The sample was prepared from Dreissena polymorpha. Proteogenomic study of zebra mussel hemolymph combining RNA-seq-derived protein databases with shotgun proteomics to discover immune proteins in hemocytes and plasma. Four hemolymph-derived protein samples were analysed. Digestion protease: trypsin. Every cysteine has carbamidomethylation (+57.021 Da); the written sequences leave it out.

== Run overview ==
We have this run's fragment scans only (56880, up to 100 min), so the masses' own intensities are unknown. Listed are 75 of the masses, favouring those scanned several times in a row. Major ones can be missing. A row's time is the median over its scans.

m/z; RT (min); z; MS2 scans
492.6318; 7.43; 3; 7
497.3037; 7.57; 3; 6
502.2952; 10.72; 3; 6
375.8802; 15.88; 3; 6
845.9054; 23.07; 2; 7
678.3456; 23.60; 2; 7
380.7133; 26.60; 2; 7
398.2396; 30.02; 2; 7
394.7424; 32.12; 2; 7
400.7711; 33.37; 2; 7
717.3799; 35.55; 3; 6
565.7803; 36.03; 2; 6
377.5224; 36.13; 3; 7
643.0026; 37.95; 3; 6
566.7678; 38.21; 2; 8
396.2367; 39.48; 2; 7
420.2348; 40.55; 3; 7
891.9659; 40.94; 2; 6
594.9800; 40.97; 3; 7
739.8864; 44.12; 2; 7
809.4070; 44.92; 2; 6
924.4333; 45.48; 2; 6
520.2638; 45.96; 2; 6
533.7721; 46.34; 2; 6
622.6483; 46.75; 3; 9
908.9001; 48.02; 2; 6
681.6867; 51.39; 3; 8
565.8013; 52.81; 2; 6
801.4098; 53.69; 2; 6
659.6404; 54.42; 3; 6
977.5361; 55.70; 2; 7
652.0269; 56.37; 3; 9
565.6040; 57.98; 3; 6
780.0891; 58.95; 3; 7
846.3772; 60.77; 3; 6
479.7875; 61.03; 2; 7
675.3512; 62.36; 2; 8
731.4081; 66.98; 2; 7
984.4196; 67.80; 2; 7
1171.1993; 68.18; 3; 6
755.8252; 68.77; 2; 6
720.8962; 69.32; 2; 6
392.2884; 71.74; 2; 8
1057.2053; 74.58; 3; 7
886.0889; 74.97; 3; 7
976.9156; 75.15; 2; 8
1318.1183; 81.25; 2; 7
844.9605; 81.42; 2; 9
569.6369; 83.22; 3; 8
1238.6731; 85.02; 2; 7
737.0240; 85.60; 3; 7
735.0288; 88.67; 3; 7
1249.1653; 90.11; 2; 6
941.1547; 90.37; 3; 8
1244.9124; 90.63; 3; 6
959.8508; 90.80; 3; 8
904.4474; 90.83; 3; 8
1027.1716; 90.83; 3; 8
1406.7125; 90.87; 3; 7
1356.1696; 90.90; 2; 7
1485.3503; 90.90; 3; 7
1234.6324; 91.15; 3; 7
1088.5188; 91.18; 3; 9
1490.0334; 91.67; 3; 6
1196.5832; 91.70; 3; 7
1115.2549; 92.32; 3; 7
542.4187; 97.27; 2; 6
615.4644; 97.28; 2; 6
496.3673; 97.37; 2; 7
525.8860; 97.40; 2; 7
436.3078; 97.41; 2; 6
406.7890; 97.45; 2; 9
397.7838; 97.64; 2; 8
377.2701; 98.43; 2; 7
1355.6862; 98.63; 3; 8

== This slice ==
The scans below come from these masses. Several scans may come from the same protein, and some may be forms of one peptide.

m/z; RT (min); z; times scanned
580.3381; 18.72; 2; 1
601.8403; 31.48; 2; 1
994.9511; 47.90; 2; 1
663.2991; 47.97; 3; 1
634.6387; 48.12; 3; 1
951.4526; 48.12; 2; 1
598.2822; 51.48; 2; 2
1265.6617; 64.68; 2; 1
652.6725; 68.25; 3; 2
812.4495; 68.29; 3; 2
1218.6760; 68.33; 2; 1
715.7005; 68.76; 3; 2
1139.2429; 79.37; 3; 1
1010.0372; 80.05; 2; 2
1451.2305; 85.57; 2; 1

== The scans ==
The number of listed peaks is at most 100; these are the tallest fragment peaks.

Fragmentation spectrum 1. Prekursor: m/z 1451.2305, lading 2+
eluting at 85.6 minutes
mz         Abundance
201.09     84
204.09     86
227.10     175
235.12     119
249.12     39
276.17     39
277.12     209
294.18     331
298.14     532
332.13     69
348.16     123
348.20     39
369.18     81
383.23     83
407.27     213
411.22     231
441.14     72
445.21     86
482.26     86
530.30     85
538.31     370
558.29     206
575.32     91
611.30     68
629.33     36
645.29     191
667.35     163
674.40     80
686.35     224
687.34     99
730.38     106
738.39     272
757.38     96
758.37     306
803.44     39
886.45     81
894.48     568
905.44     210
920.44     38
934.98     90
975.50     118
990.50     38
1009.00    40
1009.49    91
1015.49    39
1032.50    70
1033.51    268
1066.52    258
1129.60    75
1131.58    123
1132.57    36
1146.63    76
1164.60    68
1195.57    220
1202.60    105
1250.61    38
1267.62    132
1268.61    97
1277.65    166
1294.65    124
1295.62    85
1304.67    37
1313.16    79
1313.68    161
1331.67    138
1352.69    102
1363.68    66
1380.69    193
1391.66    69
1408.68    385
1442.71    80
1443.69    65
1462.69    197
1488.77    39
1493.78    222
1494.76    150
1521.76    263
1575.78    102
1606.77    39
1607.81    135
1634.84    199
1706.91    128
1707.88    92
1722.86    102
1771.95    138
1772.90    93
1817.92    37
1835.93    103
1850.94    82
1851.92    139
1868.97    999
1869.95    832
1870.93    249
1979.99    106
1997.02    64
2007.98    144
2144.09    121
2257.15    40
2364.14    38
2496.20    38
Proposed sequence: FEAPEALFQPHLINVEGDGVAEMLFK (prob. 0.99)
Protein: Actin-related protein 2 (DPMN_071390, A0A9D3Z2V3)
Fragment ions: y17 (1868.97) | y8 (894.48) | internal-EAP (298.14) | y13 (1408.68) | y4 (538.31) | y2 (294.18) | b7 (758.37) | y6 (738.39) | b9 (1033.51) | y14 (1521.76) | y10 (1066.52) | internal-PEAL (411.22) | internal-PEALFQ (686.35) | b13 (1493.78) | y11 (1195.57) | y3 (407.27) | b8 (905.44) | b2 (277.12) | internal-PEALF (558.29) | y15 (1634.84) | b12 (1380.69) | b6 (645.29) | internal-PE (227.10) | y23^2 (1277.65) | y5 (667.35) | y24^2 13C (1313.68) | b18 (2007.98) | y17-17 (1851.92) | b14 (1607.81) | b11 (1267.62) | b15 (1706.91) | y12 (1294.65) | b3 (348.16) | y19 (2144.09) | internal-PH (235.12) | y18-17 (1979.99) | a7 (730.38) | b16 (1835.93) | a12 (1352.69) | y9 (1009.49) | y17^2 (934.98) | b4 (445.21) | b24-18^2 (1295.62) | internal-EA (201.09) | y17-18 (1850.94) | internal-APEA (369.18) | y16^2 (886.45) | precursor-17^2 (1442.71) | internal-PHLINV (674.40) | y24^2 (1313.16) | internal-AEM (332.13) | y13-17 (1391.66) | y21^2 (1164.60) | b12-17 (1363.68) | y18 (1997.02) | y20 (2257.15) | a2 (249.12) | b9-18 (1015.49) | y2-18 (276.17) | b22 (2364.14) | y18-17^2 (990.50) | b16-18 (1817.92)

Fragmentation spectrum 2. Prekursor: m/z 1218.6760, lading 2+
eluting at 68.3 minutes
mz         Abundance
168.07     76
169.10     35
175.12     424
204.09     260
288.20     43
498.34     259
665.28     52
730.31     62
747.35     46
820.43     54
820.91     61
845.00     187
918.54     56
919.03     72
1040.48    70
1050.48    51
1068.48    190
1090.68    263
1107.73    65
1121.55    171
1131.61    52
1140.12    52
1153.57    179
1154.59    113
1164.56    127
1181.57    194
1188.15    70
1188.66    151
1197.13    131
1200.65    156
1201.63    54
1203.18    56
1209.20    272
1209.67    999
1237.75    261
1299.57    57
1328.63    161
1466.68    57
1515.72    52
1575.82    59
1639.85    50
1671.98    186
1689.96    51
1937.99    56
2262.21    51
Proposed sequence: VGNAGSNFPSHIFPSLVGRPIIR picked at isotope +1 (prob. 0.90)
Protein: Actin-related protein 2 (DPMN_071390, A0A9D3Z2V3)
Fragment ions: precursor-17^2 (1209.67) | y1 (175.12) | y10-17 (1090.68) | y11-17 (1237.75) | y4 (498.34) | b12 (1181.57) | b11 (1068.48) | y15^2 (845.00) | y15-17 (1671.98) | b13 (1328.63) | b12-17 (1164.56) | b8-17 (730.31) | b19 (1937.99) | y16^2 (918.54) | y21-17^2 (1131.61) | y21^2 (1140.12) | b11-18 (1050.48) | y21-17 (2262.21) | b8 (747.35) | y2 (288.20)

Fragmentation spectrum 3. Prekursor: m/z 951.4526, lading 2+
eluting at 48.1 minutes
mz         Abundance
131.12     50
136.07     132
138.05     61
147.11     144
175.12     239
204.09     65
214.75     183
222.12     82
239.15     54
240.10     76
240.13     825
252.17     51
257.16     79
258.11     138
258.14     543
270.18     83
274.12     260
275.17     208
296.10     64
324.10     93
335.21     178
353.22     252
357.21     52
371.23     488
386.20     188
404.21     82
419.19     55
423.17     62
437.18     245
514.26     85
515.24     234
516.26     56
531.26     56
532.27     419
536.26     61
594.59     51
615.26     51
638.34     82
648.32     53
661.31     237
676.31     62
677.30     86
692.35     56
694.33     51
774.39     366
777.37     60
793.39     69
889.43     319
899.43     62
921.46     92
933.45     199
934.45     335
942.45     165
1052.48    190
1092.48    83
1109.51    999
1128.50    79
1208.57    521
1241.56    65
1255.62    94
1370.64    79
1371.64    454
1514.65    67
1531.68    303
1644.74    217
Proposed sequence: EKLCYVGYDIEQEQK (prob. 0.99)
Protein: Actin-related protein 2 (DPMN_071390, A0A9D3Z2V3)
Fragment ions: y9 (1109.51) | b2-18 (240.13) | b2 (258.14) | y10 (1208.57) | b3 (371.23) | y11 (1371.64) | y4 (532.27) | y6 (774.39) | y7 (889.43) | y12 (1531.68) | internal-LC (274.12) | b3-18 (353.22) | internal-LCY (437.18) | y5 (661.31) | y4-17 (515.24) | y13 (1644.74) | y2 (275.17) | y8 (1052.48) | y3-18 (386.20) | precursor-18^2 (942.45) | y1 (147.11) | Y immonium (136.07) | internal-CY (324.10) | b5-17 (677.30) | y4-18 (514.26) | y9-17 (1092.48) | y3 (404.21) | y2-18 (257.16) | b9 (1128.50) | b11 (1370.64) | b6 (793.39) | y12-17 (1514.65) | b10 (1241.56) | internal-CY-28 (296.10) | internal-CYV (423.17) | b5-18 (676.31) | b4 (531.26) | b5 (694.33)

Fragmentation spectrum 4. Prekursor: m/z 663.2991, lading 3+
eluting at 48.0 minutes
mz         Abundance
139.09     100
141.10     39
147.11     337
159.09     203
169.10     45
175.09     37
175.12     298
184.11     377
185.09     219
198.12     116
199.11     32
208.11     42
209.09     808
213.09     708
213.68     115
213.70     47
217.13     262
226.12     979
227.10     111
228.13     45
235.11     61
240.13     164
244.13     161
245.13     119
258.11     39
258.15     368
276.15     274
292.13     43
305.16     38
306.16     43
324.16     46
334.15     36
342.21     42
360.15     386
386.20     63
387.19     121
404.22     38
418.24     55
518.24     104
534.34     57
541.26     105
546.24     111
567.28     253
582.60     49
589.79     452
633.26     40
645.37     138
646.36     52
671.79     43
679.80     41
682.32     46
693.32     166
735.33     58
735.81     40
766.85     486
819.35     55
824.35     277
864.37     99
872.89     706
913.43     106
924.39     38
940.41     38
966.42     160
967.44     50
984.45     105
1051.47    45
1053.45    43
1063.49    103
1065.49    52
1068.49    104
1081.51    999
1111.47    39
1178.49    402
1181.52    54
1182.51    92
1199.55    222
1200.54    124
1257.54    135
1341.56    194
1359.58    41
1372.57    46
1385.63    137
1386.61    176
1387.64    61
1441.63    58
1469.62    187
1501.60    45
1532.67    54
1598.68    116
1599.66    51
Proposed sequence: DKPDFWMTREDYQEK (prob. 0.99)
Protein: Actin-related protein 2 (DPMN_071390, A0A9D3Z2V3)
Fragment ions: b2-18 (226.12) | y13^2 (872.89) | y11^2 (766.85) | internal-PDF (360.15) | y2-18 (258.15) | y1 (147.11) | y12^2 (824.35) | y2 (276.15) | y4 (567.28) | y9 (1199.55) | W immonium (159.09) | y10^2 (693.32) | b2 (244.13) | y10 (1385.63) | y3-17 (387.19) | internal-PDFW (546.24) | b2-17 (227.10) | y8 (1068.49) | internal-MTRE (518.24) | y13-17^2 (864.37) | y9-17 (1182.51) | y3-18 (386.20) | y11 (1532.67) | y9-18 (1181.52) | y7 (967.44) | b3-17 (324.16) | y8-17 (1051.47) | y3 (404.22)

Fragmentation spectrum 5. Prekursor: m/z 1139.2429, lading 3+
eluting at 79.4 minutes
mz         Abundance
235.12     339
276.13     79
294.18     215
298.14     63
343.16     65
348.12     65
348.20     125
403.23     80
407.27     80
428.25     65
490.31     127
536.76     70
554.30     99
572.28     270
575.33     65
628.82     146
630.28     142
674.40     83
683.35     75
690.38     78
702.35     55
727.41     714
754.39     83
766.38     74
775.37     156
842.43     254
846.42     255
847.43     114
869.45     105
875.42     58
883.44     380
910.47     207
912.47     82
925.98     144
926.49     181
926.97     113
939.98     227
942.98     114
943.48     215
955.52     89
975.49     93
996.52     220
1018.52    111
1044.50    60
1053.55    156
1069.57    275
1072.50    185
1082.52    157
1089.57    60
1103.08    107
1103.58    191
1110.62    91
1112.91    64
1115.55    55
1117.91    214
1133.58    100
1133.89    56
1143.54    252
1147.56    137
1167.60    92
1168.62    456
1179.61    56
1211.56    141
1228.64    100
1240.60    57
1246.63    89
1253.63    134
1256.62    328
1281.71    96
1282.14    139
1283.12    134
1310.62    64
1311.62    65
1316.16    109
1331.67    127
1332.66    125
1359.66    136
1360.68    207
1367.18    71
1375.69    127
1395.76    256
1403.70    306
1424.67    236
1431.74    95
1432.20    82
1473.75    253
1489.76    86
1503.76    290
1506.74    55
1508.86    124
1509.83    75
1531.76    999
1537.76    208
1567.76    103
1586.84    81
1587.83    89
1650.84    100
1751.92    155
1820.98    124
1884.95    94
Proposed sequence: VGGERFEAPEALFQPHLINVEGDGVAEM(+15.99)LFK (prob. 0.99)
Protein: Actin-related protein 2 (DPMN_071390, A0A9D3Z2V3)
Fragment ions: b14 (1531.76) | b16^2 (883.44) | internal-PH (235.12) | b12 (1256.62) | b13 (1403.70) | a14 (1503.76) | b11^2 (572.28) | b8 (846.42) | y14-64 (1473.75) | b11 (1143.54) | y13 (1424.67) | b17^2 (939.98) | b18^2 (996.52) | y2 (294.18) | y17^2 13C (943.48) | precursor-64^3 (1117.91) | y14 (1537.76) | y8 (910.47) | y13-64 (1360.68) | b10 (1072.50) | y10 (1082.52) | b19^2 (1053.55) | b7 (775.37) | b12^2 (628.82) | y11 (1211.56) | b24^2 (1282.14) | b23^2 (1253.63) | b25^2 (1331.67) | y4-64 (490.31) | internal-PHL (348.20) | y17^2 (942.98) | y10-64 (1018.52) | b20^2 (1103.08) | precursor-17^3 (1133.58) | a12 (1228.64) | y15 (1650.84) | y4 (554.30) | y17 (1884.95) | b21^2 (1167.60) | y15-64 13C (1587.83) | y12-64 (1246.63) | y6 (754.39) | internal-PHLINV (674.40) | y15-64 (1586.84) | y3 (407.27) | internal-FQ (276.13) | y6-64 (690.38) | y5 (683.35) | b14^2 (766.38) | b26^2 (1367.18) | b10^2 (536.76) | internal-AEM(+15.99) (348.12) | y12 13C (1311.62) | b4 (343.16) | y12 (1310.62) | internal-EAP (298.14) | a11 (1115.55) | b13^2 (702.35)

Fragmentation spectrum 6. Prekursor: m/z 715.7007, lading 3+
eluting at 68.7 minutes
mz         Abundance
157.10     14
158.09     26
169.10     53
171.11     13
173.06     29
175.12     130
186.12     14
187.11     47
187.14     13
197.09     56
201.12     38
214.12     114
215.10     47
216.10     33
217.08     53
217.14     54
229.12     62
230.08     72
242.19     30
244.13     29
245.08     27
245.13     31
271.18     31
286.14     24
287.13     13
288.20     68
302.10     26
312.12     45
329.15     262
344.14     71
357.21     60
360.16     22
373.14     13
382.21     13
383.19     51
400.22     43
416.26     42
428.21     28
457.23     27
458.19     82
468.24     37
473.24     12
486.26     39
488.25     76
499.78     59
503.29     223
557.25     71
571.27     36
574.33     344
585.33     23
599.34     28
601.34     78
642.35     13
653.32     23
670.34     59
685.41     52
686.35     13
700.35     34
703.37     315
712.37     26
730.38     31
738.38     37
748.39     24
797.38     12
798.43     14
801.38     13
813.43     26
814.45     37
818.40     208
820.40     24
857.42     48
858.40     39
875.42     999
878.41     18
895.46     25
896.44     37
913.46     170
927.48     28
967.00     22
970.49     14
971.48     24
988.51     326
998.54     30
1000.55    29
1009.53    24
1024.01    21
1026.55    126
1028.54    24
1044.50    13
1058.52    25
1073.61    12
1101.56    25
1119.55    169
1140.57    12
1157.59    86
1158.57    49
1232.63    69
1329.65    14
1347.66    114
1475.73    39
Proposed sequence: VNDVEIKDIMIGDEASQLR (prob. 0.99)
Protein: Actin-related protein 2 (DPMN_071390, A0A9D3Z2V3)
Fragment ions: y8 (875.42) | y5 (574.33) | y9 (988.51) | y6 (703.37) | b3 (329.15) | y4 (503.29) | y7 (818.40) | b8 (913.46) | y10 (1119.55) | y1 (175.12) | b9 (1026.55) | y12 (1347.66) | b2 (214.12) | b10 (1157.59) | internal-NDVE (458.19) | internal-KDIM (488.25) | internal-ND (230.08) | b5 (557.25) | internal-DVE (344.14) | y11 (1232.63) | y2 (288.20) | internal-VE (229.12) | internal-IKD (357.21) | b6 (670.34) | b2-17 (197.09) | internal-IM-28 (217.14) | internal-DE-28 (217.08) | y8-18 (857.42) | internal-DV (215.10) | internal-DV-28 (187.11) | b3-17 (312.12) | a4 (400.22) | y3 (416.26) | y8-17 (858.40) | internal-VE-28 (201.12) | b8-17 (896.44) | y13^2 (738.38) | internal-SQ (216.10) | y2-17 (271.18) | internal-IM (245.13) | internal-IK (242.19) | internal-GD (173.06) | internal-KD (244.13) | b4 (428.21) | internal-DE (245.08) | b8^2 (457.23) | y1-17 (158.09) | internal-GDE (302.10) | b8-18 (895.46) | y9-17 (971.48) | internal-IGD (286.14) | b6-17 (653.32) | internal-DIM (360.16) | a2 (186.12) | y12-18 (1329.65) | b7 (798.43) | y9-18 (970.49) | y6-17 (686.35) | internal-IG (171.11) | y7-17 (801.38) | internal-GDEA (373.14) | internal-ASQ (287.13) | a6 (642.35) | internal-DIMI (473.24)

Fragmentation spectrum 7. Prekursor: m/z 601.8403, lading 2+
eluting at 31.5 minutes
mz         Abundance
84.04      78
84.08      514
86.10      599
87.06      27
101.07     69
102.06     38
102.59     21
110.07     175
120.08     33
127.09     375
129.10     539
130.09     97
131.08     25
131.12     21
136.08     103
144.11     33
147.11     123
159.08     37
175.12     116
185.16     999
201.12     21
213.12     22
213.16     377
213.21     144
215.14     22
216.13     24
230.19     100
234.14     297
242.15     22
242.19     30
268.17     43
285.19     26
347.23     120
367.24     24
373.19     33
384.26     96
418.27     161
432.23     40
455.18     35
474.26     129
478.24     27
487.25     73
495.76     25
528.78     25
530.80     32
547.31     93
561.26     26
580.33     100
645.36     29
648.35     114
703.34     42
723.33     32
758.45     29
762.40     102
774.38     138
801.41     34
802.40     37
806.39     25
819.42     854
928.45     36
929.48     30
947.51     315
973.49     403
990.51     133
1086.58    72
Proposed sequence: VLK(+43.01)GNTEALSK (prob. 0.90)
Protein: Actin-related protein 2 (DPMN_071390, A0A9D3Z2V3)
Fragment ions: a2 (185.16) | y8 (819.42) | L/I immonium (86.10) | y1-18 (129.10) | K-17 immonium (84.08) | y9-17 (973.49) | b2 (213.16) | y2 (234.14) | y4 (418.27) | y9 (990.51) | y1 (147.11) | y3 (347.23) | y6 (648.35) | y7 (762.40) | y1-17 (130.09) | b3 (384.26) | y5 (547.31) | E-18 immonium (84.04) | y9-17^2 (487.25) | y10-17 (1086.58) | E immonium (102.06) | y8-17 (802.40) | y8-18 (801.41) | y7-17^2 (373.19) | N immonium (87.06) | internal-LK(+43.01) (285.19) | y9^2 (495.76) | y2-18 (216.13) | b3-17 (367.24) | internal-LS (201.12)

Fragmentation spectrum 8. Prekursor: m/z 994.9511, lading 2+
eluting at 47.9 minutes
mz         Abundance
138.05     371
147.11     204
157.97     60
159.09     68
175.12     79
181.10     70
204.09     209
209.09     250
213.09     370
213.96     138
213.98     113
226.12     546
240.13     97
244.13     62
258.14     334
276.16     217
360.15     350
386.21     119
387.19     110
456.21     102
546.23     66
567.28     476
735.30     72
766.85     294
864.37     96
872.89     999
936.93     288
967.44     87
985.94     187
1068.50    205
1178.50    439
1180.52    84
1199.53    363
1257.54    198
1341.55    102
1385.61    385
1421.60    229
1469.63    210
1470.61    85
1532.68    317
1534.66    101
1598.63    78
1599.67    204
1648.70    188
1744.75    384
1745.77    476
Proposed sequence: DKPDFWMTREDYQEK picked at isotope +1 (prob. 0.99)
Protein: Actin-related protein 2 (DPMN_071390, A0A9D3Z2V3)
Fragment ions: y13^2 (872.89) | b2-18 (226.12) | y4 (567.28) | y13 13C (1745.77) | y10 (1385.61) | y13 (1744.75) | internal-PD (213.09) | y9 (1199.53) | internal-PDF (360.15) | y2-18 (258.14) | y11 (1532.68) | y11^2 (766.85) | y14^2 (936.93) | b11 (1421.60) | y2 (276.16) | y8 (1068.50) | y1 (147.11) | precursor-17^2 (985.94) | y3-18 (386.21) | y3-17 (387.19) | b4 (456.21) | y13-17^2 (864.37) | y7 (967.44) | W immonium (159.09) | internal-PDFW (546.23) | b2 (244.13)

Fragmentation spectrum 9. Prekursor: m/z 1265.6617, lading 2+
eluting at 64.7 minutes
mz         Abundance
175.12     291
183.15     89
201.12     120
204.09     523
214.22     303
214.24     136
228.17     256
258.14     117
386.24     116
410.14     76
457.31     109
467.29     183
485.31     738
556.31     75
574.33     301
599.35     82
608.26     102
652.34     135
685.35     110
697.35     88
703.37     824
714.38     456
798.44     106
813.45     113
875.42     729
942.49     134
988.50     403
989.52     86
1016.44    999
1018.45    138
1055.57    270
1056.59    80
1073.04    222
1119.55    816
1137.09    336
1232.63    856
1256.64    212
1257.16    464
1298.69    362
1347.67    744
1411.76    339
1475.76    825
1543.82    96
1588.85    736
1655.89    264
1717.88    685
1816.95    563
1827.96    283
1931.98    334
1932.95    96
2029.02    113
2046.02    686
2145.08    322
Against scan 6, this peptide measures about 385.23 Da heavier. Recurring here: scan 6's y1, y5, y6, y8, y9, y10, y11 and y12. Moved by the same mass: scan 6's b2 to 599.35 (b6 here), b3 to 714.38 (b7 here), b4 to 813.45 (b8 here), b5 to 942.49 (b9 here), b6 to 1055.57 (b10 here).
Proposed sequence: SAVKVNDVEIKDIMIGDEASQLR (prob. 0.99)
Protein: Actin-related protein 2 (DPMN_071390, A0A9D3Z2V3)
Fragment ions: y11 (1232.63) | y13 (1475.76) | y6 (703.37) | y10 (1119.55) | y12 (1347.67) | b5 (485.31) | y14 (1588.85) | y8 (875.42) | y18 (2046.02) | y15 (1717.88) | y16 (1816.95) | precursor-17^2 (1257.16) | b7 (714.38) | y9 (988.50) | b12 (1298.69) | b13 (1411.76) | y20^2 (1137.09) | y17 (1931.98) | y19 (2145.08) | y5 (574.33) | y1 (175.12) | b17 (1827.96) | b10 (1055.57) | b15 (1655.89) | internal-VK (228.17) | y19^2 (1073.04) | precursor-18^2 (1256.64) | b5-18 (467.29) | b9 (942.49) | b3 (258.14) | b4 (386.24) | b8 (813.45) | y6-18 (685.35) | a5 (457.31) | b7-17 (697.35) | b6 (599.35) | y5-18 (556.31)

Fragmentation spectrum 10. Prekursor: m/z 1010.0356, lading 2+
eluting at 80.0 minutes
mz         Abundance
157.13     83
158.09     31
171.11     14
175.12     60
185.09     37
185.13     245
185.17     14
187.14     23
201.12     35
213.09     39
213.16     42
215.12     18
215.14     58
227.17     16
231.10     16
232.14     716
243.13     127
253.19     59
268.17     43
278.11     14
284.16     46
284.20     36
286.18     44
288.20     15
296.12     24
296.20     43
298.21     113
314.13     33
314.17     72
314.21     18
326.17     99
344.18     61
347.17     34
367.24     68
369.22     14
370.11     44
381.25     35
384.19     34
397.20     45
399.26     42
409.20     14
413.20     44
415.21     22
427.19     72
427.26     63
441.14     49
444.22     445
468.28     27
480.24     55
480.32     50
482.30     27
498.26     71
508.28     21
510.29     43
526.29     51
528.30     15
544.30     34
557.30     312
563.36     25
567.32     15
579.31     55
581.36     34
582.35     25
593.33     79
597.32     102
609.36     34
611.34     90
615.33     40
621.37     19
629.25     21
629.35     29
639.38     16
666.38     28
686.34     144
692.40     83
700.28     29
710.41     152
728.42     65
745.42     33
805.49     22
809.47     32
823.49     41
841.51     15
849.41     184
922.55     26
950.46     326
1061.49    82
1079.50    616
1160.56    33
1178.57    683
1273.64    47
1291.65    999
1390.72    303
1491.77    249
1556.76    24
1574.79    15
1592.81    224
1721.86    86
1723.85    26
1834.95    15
Proposed sequence: LALETTVLVETYELPDGR (prob. 0.99)
Protein: Actin-related protein 2 (DPMN_071390, A0A9D3Z2V3)
Fragment ions: y11 (1291.65) | y2 (232.14) | y10 (1178.57) | y9 (1079.50) | y4 (444.22) | y8 (950.46) | y5 (557.30) | y12 (1390.72) | y13 (1491.77) | b2 (185.13) | y14 (1592.81) | y7 (849.41) | b7-18 (710.41) | y6 (686.34) | internal-LE (243.13) | b3 (298.21) | internal-LPD (326.17) | b6-18 (611.34) | y15 (1721.86) | a2 (157.13) | y9-18 (1061.49) | internal-ALE (314.17) | y4-17 (427.19) | b7 (728.42) | b4 (427.26) | internal-LET (344.18) | y1 (175.12) | internal-LE-28 (215.14) | y11-18 (1273.64) | b5-18 (510.29) | internal-TVL-18 (296.20) | internal-VL (213.16) | a4 (399.26) | b8-18 (823.49) | internal-PD (213.09) | internal-PD-28 (185.09) | internal-TV (201.12) | y3 (347.17) | y10-18 (1160.56) | y1-17 (158.09) | b6 (629.35) | b9-18 (922.55) | internal-TVL (314.21) | y2-17 (215.12) | internal-ET (231.10) | b5 (528.30) | b8 (841.51) | y16 (1834.95) | internal-VL-28 (185.17)

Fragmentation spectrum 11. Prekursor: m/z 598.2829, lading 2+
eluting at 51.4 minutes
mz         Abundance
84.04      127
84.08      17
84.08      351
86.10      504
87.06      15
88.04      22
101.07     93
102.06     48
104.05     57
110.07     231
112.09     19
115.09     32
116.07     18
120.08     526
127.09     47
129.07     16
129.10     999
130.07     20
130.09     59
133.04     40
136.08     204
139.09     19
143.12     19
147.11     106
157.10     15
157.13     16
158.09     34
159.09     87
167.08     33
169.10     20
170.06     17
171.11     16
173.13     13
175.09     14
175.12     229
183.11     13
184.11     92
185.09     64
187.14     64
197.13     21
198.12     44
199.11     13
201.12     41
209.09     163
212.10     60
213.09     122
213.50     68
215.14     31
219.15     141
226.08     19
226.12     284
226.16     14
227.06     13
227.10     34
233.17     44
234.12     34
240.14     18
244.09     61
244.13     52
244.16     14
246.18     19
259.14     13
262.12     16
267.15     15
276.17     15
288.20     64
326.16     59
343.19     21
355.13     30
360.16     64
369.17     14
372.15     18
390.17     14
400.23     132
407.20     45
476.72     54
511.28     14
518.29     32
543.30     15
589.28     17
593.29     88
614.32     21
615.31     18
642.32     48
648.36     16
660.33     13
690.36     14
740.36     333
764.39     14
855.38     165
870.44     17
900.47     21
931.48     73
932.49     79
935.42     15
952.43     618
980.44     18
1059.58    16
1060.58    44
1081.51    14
Relative to scan 4, this peptide measures about 792.32 Da lighter. The peaks in common include scan 4's b2. Moved by the same mass, divided by the ion's charge: scan 4's y7 to 175.12 (y1 here), y8 to 276.17 (y2 here), y11 to 740.36 (y5 here), y13^2 to 476.72 (y7^2 here).
Proposed sequence: DKPDFWMTR (prob. 0.99)
Protein: Actin-related protein 2 (DPMN_071390, A0A9D3Z2V3)
Fragment ions: y7 (952.43) | F immonium (120.08) | K-17 immonium (84.08) | y5 (740.36) | b2-18 (226.12) | y1 (175.12) | y6 (855.38) | y4 (593.29) | W immonium (159.09) | internal-PDF (360.16) | M immonium (104.05) | y7^2 (476.72) | b2 (244.13) | y3 (407.20) | y1-17 (158.09) | b2-17 (227.10) | a1 (88.04) | R-17 immonium (112.09) | y7-17 (935.42) | y2 (276.17) | y2-17 (259.14)

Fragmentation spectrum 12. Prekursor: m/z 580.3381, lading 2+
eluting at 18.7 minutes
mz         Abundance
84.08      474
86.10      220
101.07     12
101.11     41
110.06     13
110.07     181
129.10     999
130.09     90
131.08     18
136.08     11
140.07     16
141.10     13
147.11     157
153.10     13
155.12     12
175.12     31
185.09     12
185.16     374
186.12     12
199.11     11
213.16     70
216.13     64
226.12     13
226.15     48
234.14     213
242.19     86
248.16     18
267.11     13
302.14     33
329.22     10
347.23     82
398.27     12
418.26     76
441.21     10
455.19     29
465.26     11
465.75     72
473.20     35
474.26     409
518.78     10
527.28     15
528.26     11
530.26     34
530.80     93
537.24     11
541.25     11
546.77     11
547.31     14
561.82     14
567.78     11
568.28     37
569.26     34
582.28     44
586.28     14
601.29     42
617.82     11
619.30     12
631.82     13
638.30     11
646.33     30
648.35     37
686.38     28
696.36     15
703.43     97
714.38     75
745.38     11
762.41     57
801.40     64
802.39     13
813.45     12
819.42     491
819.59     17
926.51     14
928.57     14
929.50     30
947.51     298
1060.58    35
Against scan 7, this peptide measures about 43.00 Da lighter. Shared peaks include scan 7's y1, y2, y3, y4, y5, y6, y7 and y8. Moved by the same mass, divided by the ion's charge: scan 7's y9 to 947.51, y9^2 to 474.26.
Proposed sequence: VLKGNTEALSK (prob. 0.99)
Protein: Actin-related protein 2 (DPMN_071390, A0A9D3Z2V3)
Fragment ions: y1-18 (129.10) | y8 (819.42) | K-17 immonium (84.08) | y9^2 (474.26) | a2 (185.16) | y9 (947.51) | L/I immonium (86.10) | y2 (234.14) | y1 (147.11) | y10^2 (530.80) | y1-17 (130.09) | internal-LK (242.19) | y3 (347.23) | y4 (418.26) | y9-17^2 (465.75) | b2 (213.16) | y8-18 (801.40) | y2-18 (216.13) | y7 (762.41) | K immonium (101.11) | y6 (648.35) | y10 (1060.58) | internal-TEA (302.14) | y9-18 (929.50) | y5 (547.31) | y8-17 (802.39) | b4 (398.27) | internal-KG (186.12) | b8 (813.45) | y9-18^2 (465.26) | y7-17 (745.38) | y3-18 (329.22)

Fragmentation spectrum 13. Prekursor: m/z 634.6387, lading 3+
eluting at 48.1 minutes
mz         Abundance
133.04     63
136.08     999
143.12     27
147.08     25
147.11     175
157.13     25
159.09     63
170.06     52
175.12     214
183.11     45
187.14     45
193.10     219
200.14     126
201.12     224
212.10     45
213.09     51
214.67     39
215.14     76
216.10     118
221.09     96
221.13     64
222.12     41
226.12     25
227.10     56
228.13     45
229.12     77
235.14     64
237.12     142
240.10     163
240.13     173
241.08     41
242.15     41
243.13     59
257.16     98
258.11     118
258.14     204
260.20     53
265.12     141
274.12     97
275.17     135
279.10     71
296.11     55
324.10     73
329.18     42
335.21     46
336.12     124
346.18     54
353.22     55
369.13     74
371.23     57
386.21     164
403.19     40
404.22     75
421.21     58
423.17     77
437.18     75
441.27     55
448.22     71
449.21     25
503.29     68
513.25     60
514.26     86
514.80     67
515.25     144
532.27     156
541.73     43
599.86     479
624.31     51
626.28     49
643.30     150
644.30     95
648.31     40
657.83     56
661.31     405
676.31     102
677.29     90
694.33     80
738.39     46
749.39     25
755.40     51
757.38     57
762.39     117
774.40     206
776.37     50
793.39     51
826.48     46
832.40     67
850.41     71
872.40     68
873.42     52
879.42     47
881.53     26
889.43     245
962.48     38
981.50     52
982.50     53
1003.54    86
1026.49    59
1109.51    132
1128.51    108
Same neutral mass as scan 3, in a different charge state and at about the same time. The peaks in common include scan 3's y1, y2, y3, y4, y5, y6, y7 and y9.
Proposed sequence: EKLCYVGYDIEQEQK (prob. 0.99)
Protein: Actin-related protein 2 (DPMN_071390, A0A9D3Z2V3)
Fragment ions: Y immonium (136.08) | y5 (661.31) | y7 (889.43) | internal-DI-28 (201.12) | internal-GY-28 (193.10) | y6 (774.40) | b2 (258.14) | y1 (147.11) | b2-18 (240.13) | y3-18 (386.21) | internal-EQ-18 (240.10) | y4 (532.27) | y5-18 (643.30) | y4-17 (515.25) | y2 (275.17) | y9 (1109.51) | internal-GYD (336.12) | internal-EQ (258.11) | b9 (1128.51) | b5-18 (676.31) | y2-18 (257.16) | internal-LC (274.12) | internal-GY (221.09) | y5-17 (644.30) | b5-17 (677.29) | y4-18 (514.26) | b5 (694.33) | internal-DI (229.12) | internal-CYV (423.17) | internal-IE-28 (215.14) | y3 (404.22) | internal-CY (324.10) | internal-YD (279.10) | b7 (850.41) | y7-17 (872.40) | b7-18 (832.40) | C(cam) immonium (133.04) | b4-18 (513.25) | internal-IE (243.13) | y6-17 (757.38) | b3 (371.23) | internal-CY-28 (296.11) | b3-18 (353.22) | b6 (793.39) | b6-17 (776.37)

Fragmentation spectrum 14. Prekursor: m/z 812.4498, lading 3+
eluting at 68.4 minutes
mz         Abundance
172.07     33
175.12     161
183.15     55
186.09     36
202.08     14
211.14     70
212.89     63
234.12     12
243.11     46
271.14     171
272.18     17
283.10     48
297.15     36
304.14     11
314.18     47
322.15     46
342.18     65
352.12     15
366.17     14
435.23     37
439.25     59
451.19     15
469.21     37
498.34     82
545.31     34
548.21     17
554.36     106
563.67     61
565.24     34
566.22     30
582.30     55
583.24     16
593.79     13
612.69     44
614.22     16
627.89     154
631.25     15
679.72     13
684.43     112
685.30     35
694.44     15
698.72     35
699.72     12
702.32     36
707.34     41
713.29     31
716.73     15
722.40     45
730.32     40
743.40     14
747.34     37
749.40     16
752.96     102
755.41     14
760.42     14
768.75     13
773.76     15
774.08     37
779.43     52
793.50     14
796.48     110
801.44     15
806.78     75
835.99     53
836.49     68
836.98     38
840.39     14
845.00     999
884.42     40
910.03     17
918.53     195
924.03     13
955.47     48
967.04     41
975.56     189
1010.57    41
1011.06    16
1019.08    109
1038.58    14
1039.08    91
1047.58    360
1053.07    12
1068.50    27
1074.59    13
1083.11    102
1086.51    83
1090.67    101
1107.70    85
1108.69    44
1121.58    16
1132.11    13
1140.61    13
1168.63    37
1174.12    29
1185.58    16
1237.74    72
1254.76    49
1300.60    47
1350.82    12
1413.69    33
Proposed sequence: VGNAGSNFPSHIFPSLVGRPIIR (prob. 0.99)
Protein: Actin-related protein 2 (DPMN_071390, A0A9D3Z2V3)
Fragment ions: y15^2 (845.00) | y19^2 (1047.58) | y16^2 (918.53) | y17^2 (975.56) | b3 (271.14) | y1 (175.12) | y11^2 (627.89) | y12^2 (684.43) | y14^2 (796.48) | y18^2 (1019.08) | y10^2 (554.36) | y20^2 (1083.11) | y13^2 (752.96) | y10-17 (1090.67) | y19-17^2 (1039.08) | y10 (1107.70) | y4 (498.34) | precursor-17^3 (806.78) | y11-17 (1237.74) | internal-PI (211.14) | y15-17^2 (836.49) | b4 (342.18) | internal-PSHIF (582.30) | internal-PI-28 (183.15) | y15-18^2 (835.99) | y11 (1254.76) | a4 (314.18) | internal-GNA (243.11) | internal-PSH (322.15) | y20^3 (722.40) | y17-17^2 (967.04) | y18-17^2 (1010.57) | b8-17 (730.32) | internal-PSHI (435.23) | b6-17 (469.21) | b8 (747.34) | y22^2 (1168.63) | internal-NA (186.09) | internal-GN (172.07) | b11 (1068.50) | y16-17^2 (910.03) | b7-17 (583.24) | y6-17 (694.44) | y19-18^2 (1038.58) | y21^3 (760.42) | y7-17 (793.50) | internal-SN (202.08) | y12-17 (1350.82) | internal-PSH-18 (304.14)

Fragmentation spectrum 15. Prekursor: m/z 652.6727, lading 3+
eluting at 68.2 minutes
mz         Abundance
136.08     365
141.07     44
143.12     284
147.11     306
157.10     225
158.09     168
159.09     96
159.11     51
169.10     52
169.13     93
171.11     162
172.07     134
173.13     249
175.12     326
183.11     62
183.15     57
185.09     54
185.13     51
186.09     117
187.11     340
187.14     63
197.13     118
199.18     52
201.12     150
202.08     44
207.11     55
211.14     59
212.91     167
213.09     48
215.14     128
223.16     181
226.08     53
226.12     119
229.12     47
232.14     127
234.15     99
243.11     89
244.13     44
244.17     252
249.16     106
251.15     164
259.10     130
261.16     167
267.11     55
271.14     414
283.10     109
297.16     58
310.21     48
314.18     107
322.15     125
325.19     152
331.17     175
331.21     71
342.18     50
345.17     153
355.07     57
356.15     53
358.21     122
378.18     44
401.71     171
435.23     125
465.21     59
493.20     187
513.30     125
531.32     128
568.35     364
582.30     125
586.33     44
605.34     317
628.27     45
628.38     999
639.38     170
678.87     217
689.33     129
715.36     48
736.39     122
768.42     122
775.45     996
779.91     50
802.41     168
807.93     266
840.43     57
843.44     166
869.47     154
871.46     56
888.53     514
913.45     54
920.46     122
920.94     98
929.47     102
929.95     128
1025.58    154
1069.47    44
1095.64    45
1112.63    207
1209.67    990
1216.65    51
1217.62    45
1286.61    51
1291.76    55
Compared with scan 14, the neutral mass is about 479.33 Da lighter. Shared peaks include that scan's b3, b4 and y1. Shifted by that mass, divided by the ion's charge: that scan's y10 to 628.38 (y6 here), y11 to 775.45 (y7 here), y13^2 to 513.30 (y9^2 here), y15^2 to 605.34 (y11^2 here), y16^2 to 678.87 (y12^2 here).
Proposed sequence: VGNAGSNFPSHIFPSLVGR (prob. 0.99)
Protein: Actin-related protein 2 (DPMN_071390, A0A9D3Z2V3)
Fragment ions: y6 (628.38) | y7 (775.45) | y11 (1209.67) | y8 (888.53) | b3 (271.14) | y1 (175.12) | y11^2 (605.34) | y15^2 (807.93) | internal-SL-28 (173.13) | b2 (157.10) | y12^2 (678.87) | y10 (1112.63) | internal-HI-28 (223.16) | y1-17 (158.09) | y16^2 (843.44) | internal-HI (251.15) | y9 (1025.58) | internal-SL (201.12) | internal-GN (172.07) | internal-GSN (259.10) | y5 (531.32) | y2 (232.14) | y9^2 (513.30) | internal-PSH (322.15) | internal-PSHI (435.23) | y18-17^2 (920.46) | internal-NA (186.09) | y3-17 (314.18) | internal-GNA (243.11) | y3 (331.21) | internal-SL-18 (183.11) | internal-PS (185.09) | b4 (342.18) | internal-SN (202.08)

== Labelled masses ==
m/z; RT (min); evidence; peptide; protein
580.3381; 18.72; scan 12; VLKGNTEALSK; Actin-related protein 2 (A0A9D3Z2V3)
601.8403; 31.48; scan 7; VLK(+43.01)GNTEALSK; Actin-related protein 2 (A0A9D3Z2V3)
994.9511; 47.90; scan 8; DKPDFWMTREDYQEK picked at isotope +1; Actin-related protein 2 (A0A9D3Z2V3)
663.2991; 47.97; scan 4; DKPDFWMTREDYQEK; Actin-related protein 2 (A0A9D3Z2V3)
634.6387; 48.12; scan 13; EKLCYVGYDIEQEQK; Actin-related protein 2 (A0A9D3Z2V3)
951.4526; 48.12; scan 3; EKLCYVGYDIEQEQK; Actin-related protein 2 (A0A9D3Z2V3)
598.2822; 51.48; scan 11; DKPDFWMTR; Actin-related protein 2 (A0A9D3Z2V3)
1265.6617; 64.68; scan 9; SAVKVNDVEIKDIMIGDEASQLR; Actin-related protein 2 (A0A9D3Z2V3)
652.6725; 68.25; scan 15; VGNAGSNFPSHIFPSLVGR; Actin-related protein 2 (A0A9D3Z2V3)
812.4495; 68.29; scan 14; VGNAGSNFPSHIFPSLVGRPIIR; Actin-related protein 2 (A0A9D3Z2V3)
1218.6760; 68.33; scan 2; VGNAGSNFPSHIFPSLVGRPIIR picked at isotope +1; Actin-related protein 2 (A0A9D3Z2V3)
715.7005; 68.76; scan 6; VNDVEIKDIMIGDEASQLR; Actin-related protein 2 (A0A9D3Z2V3)
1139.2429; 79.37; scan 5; VGGERFEAPEALFQPHLINVEGDGVAEM(+15.99)LFK; Actin-related protein 2 (A0A9D3Z2V3)
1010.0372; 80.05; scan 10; LALETTVLVETYELPDGR; Actin-related protein 2 (A0A9D3Z2V3)
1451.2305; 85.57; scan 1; FEAPEALFQPHLINVEGDGVAEMLFK; Actin-related protein 2 (A0A9D3Z2V3)

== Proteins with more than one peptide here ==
- Scans 1, 2, 3, 4, 5, 6, 7, 8, 9, 10, 11, 12, 13, 14 and 15: 11 peptides of Actin-related protein 2 (DPMN_071390, A0A9D3Z2V3). These scans cover residues 20-65, 218-250, 254-284, 329-339 and 367-381 of its 394 residues.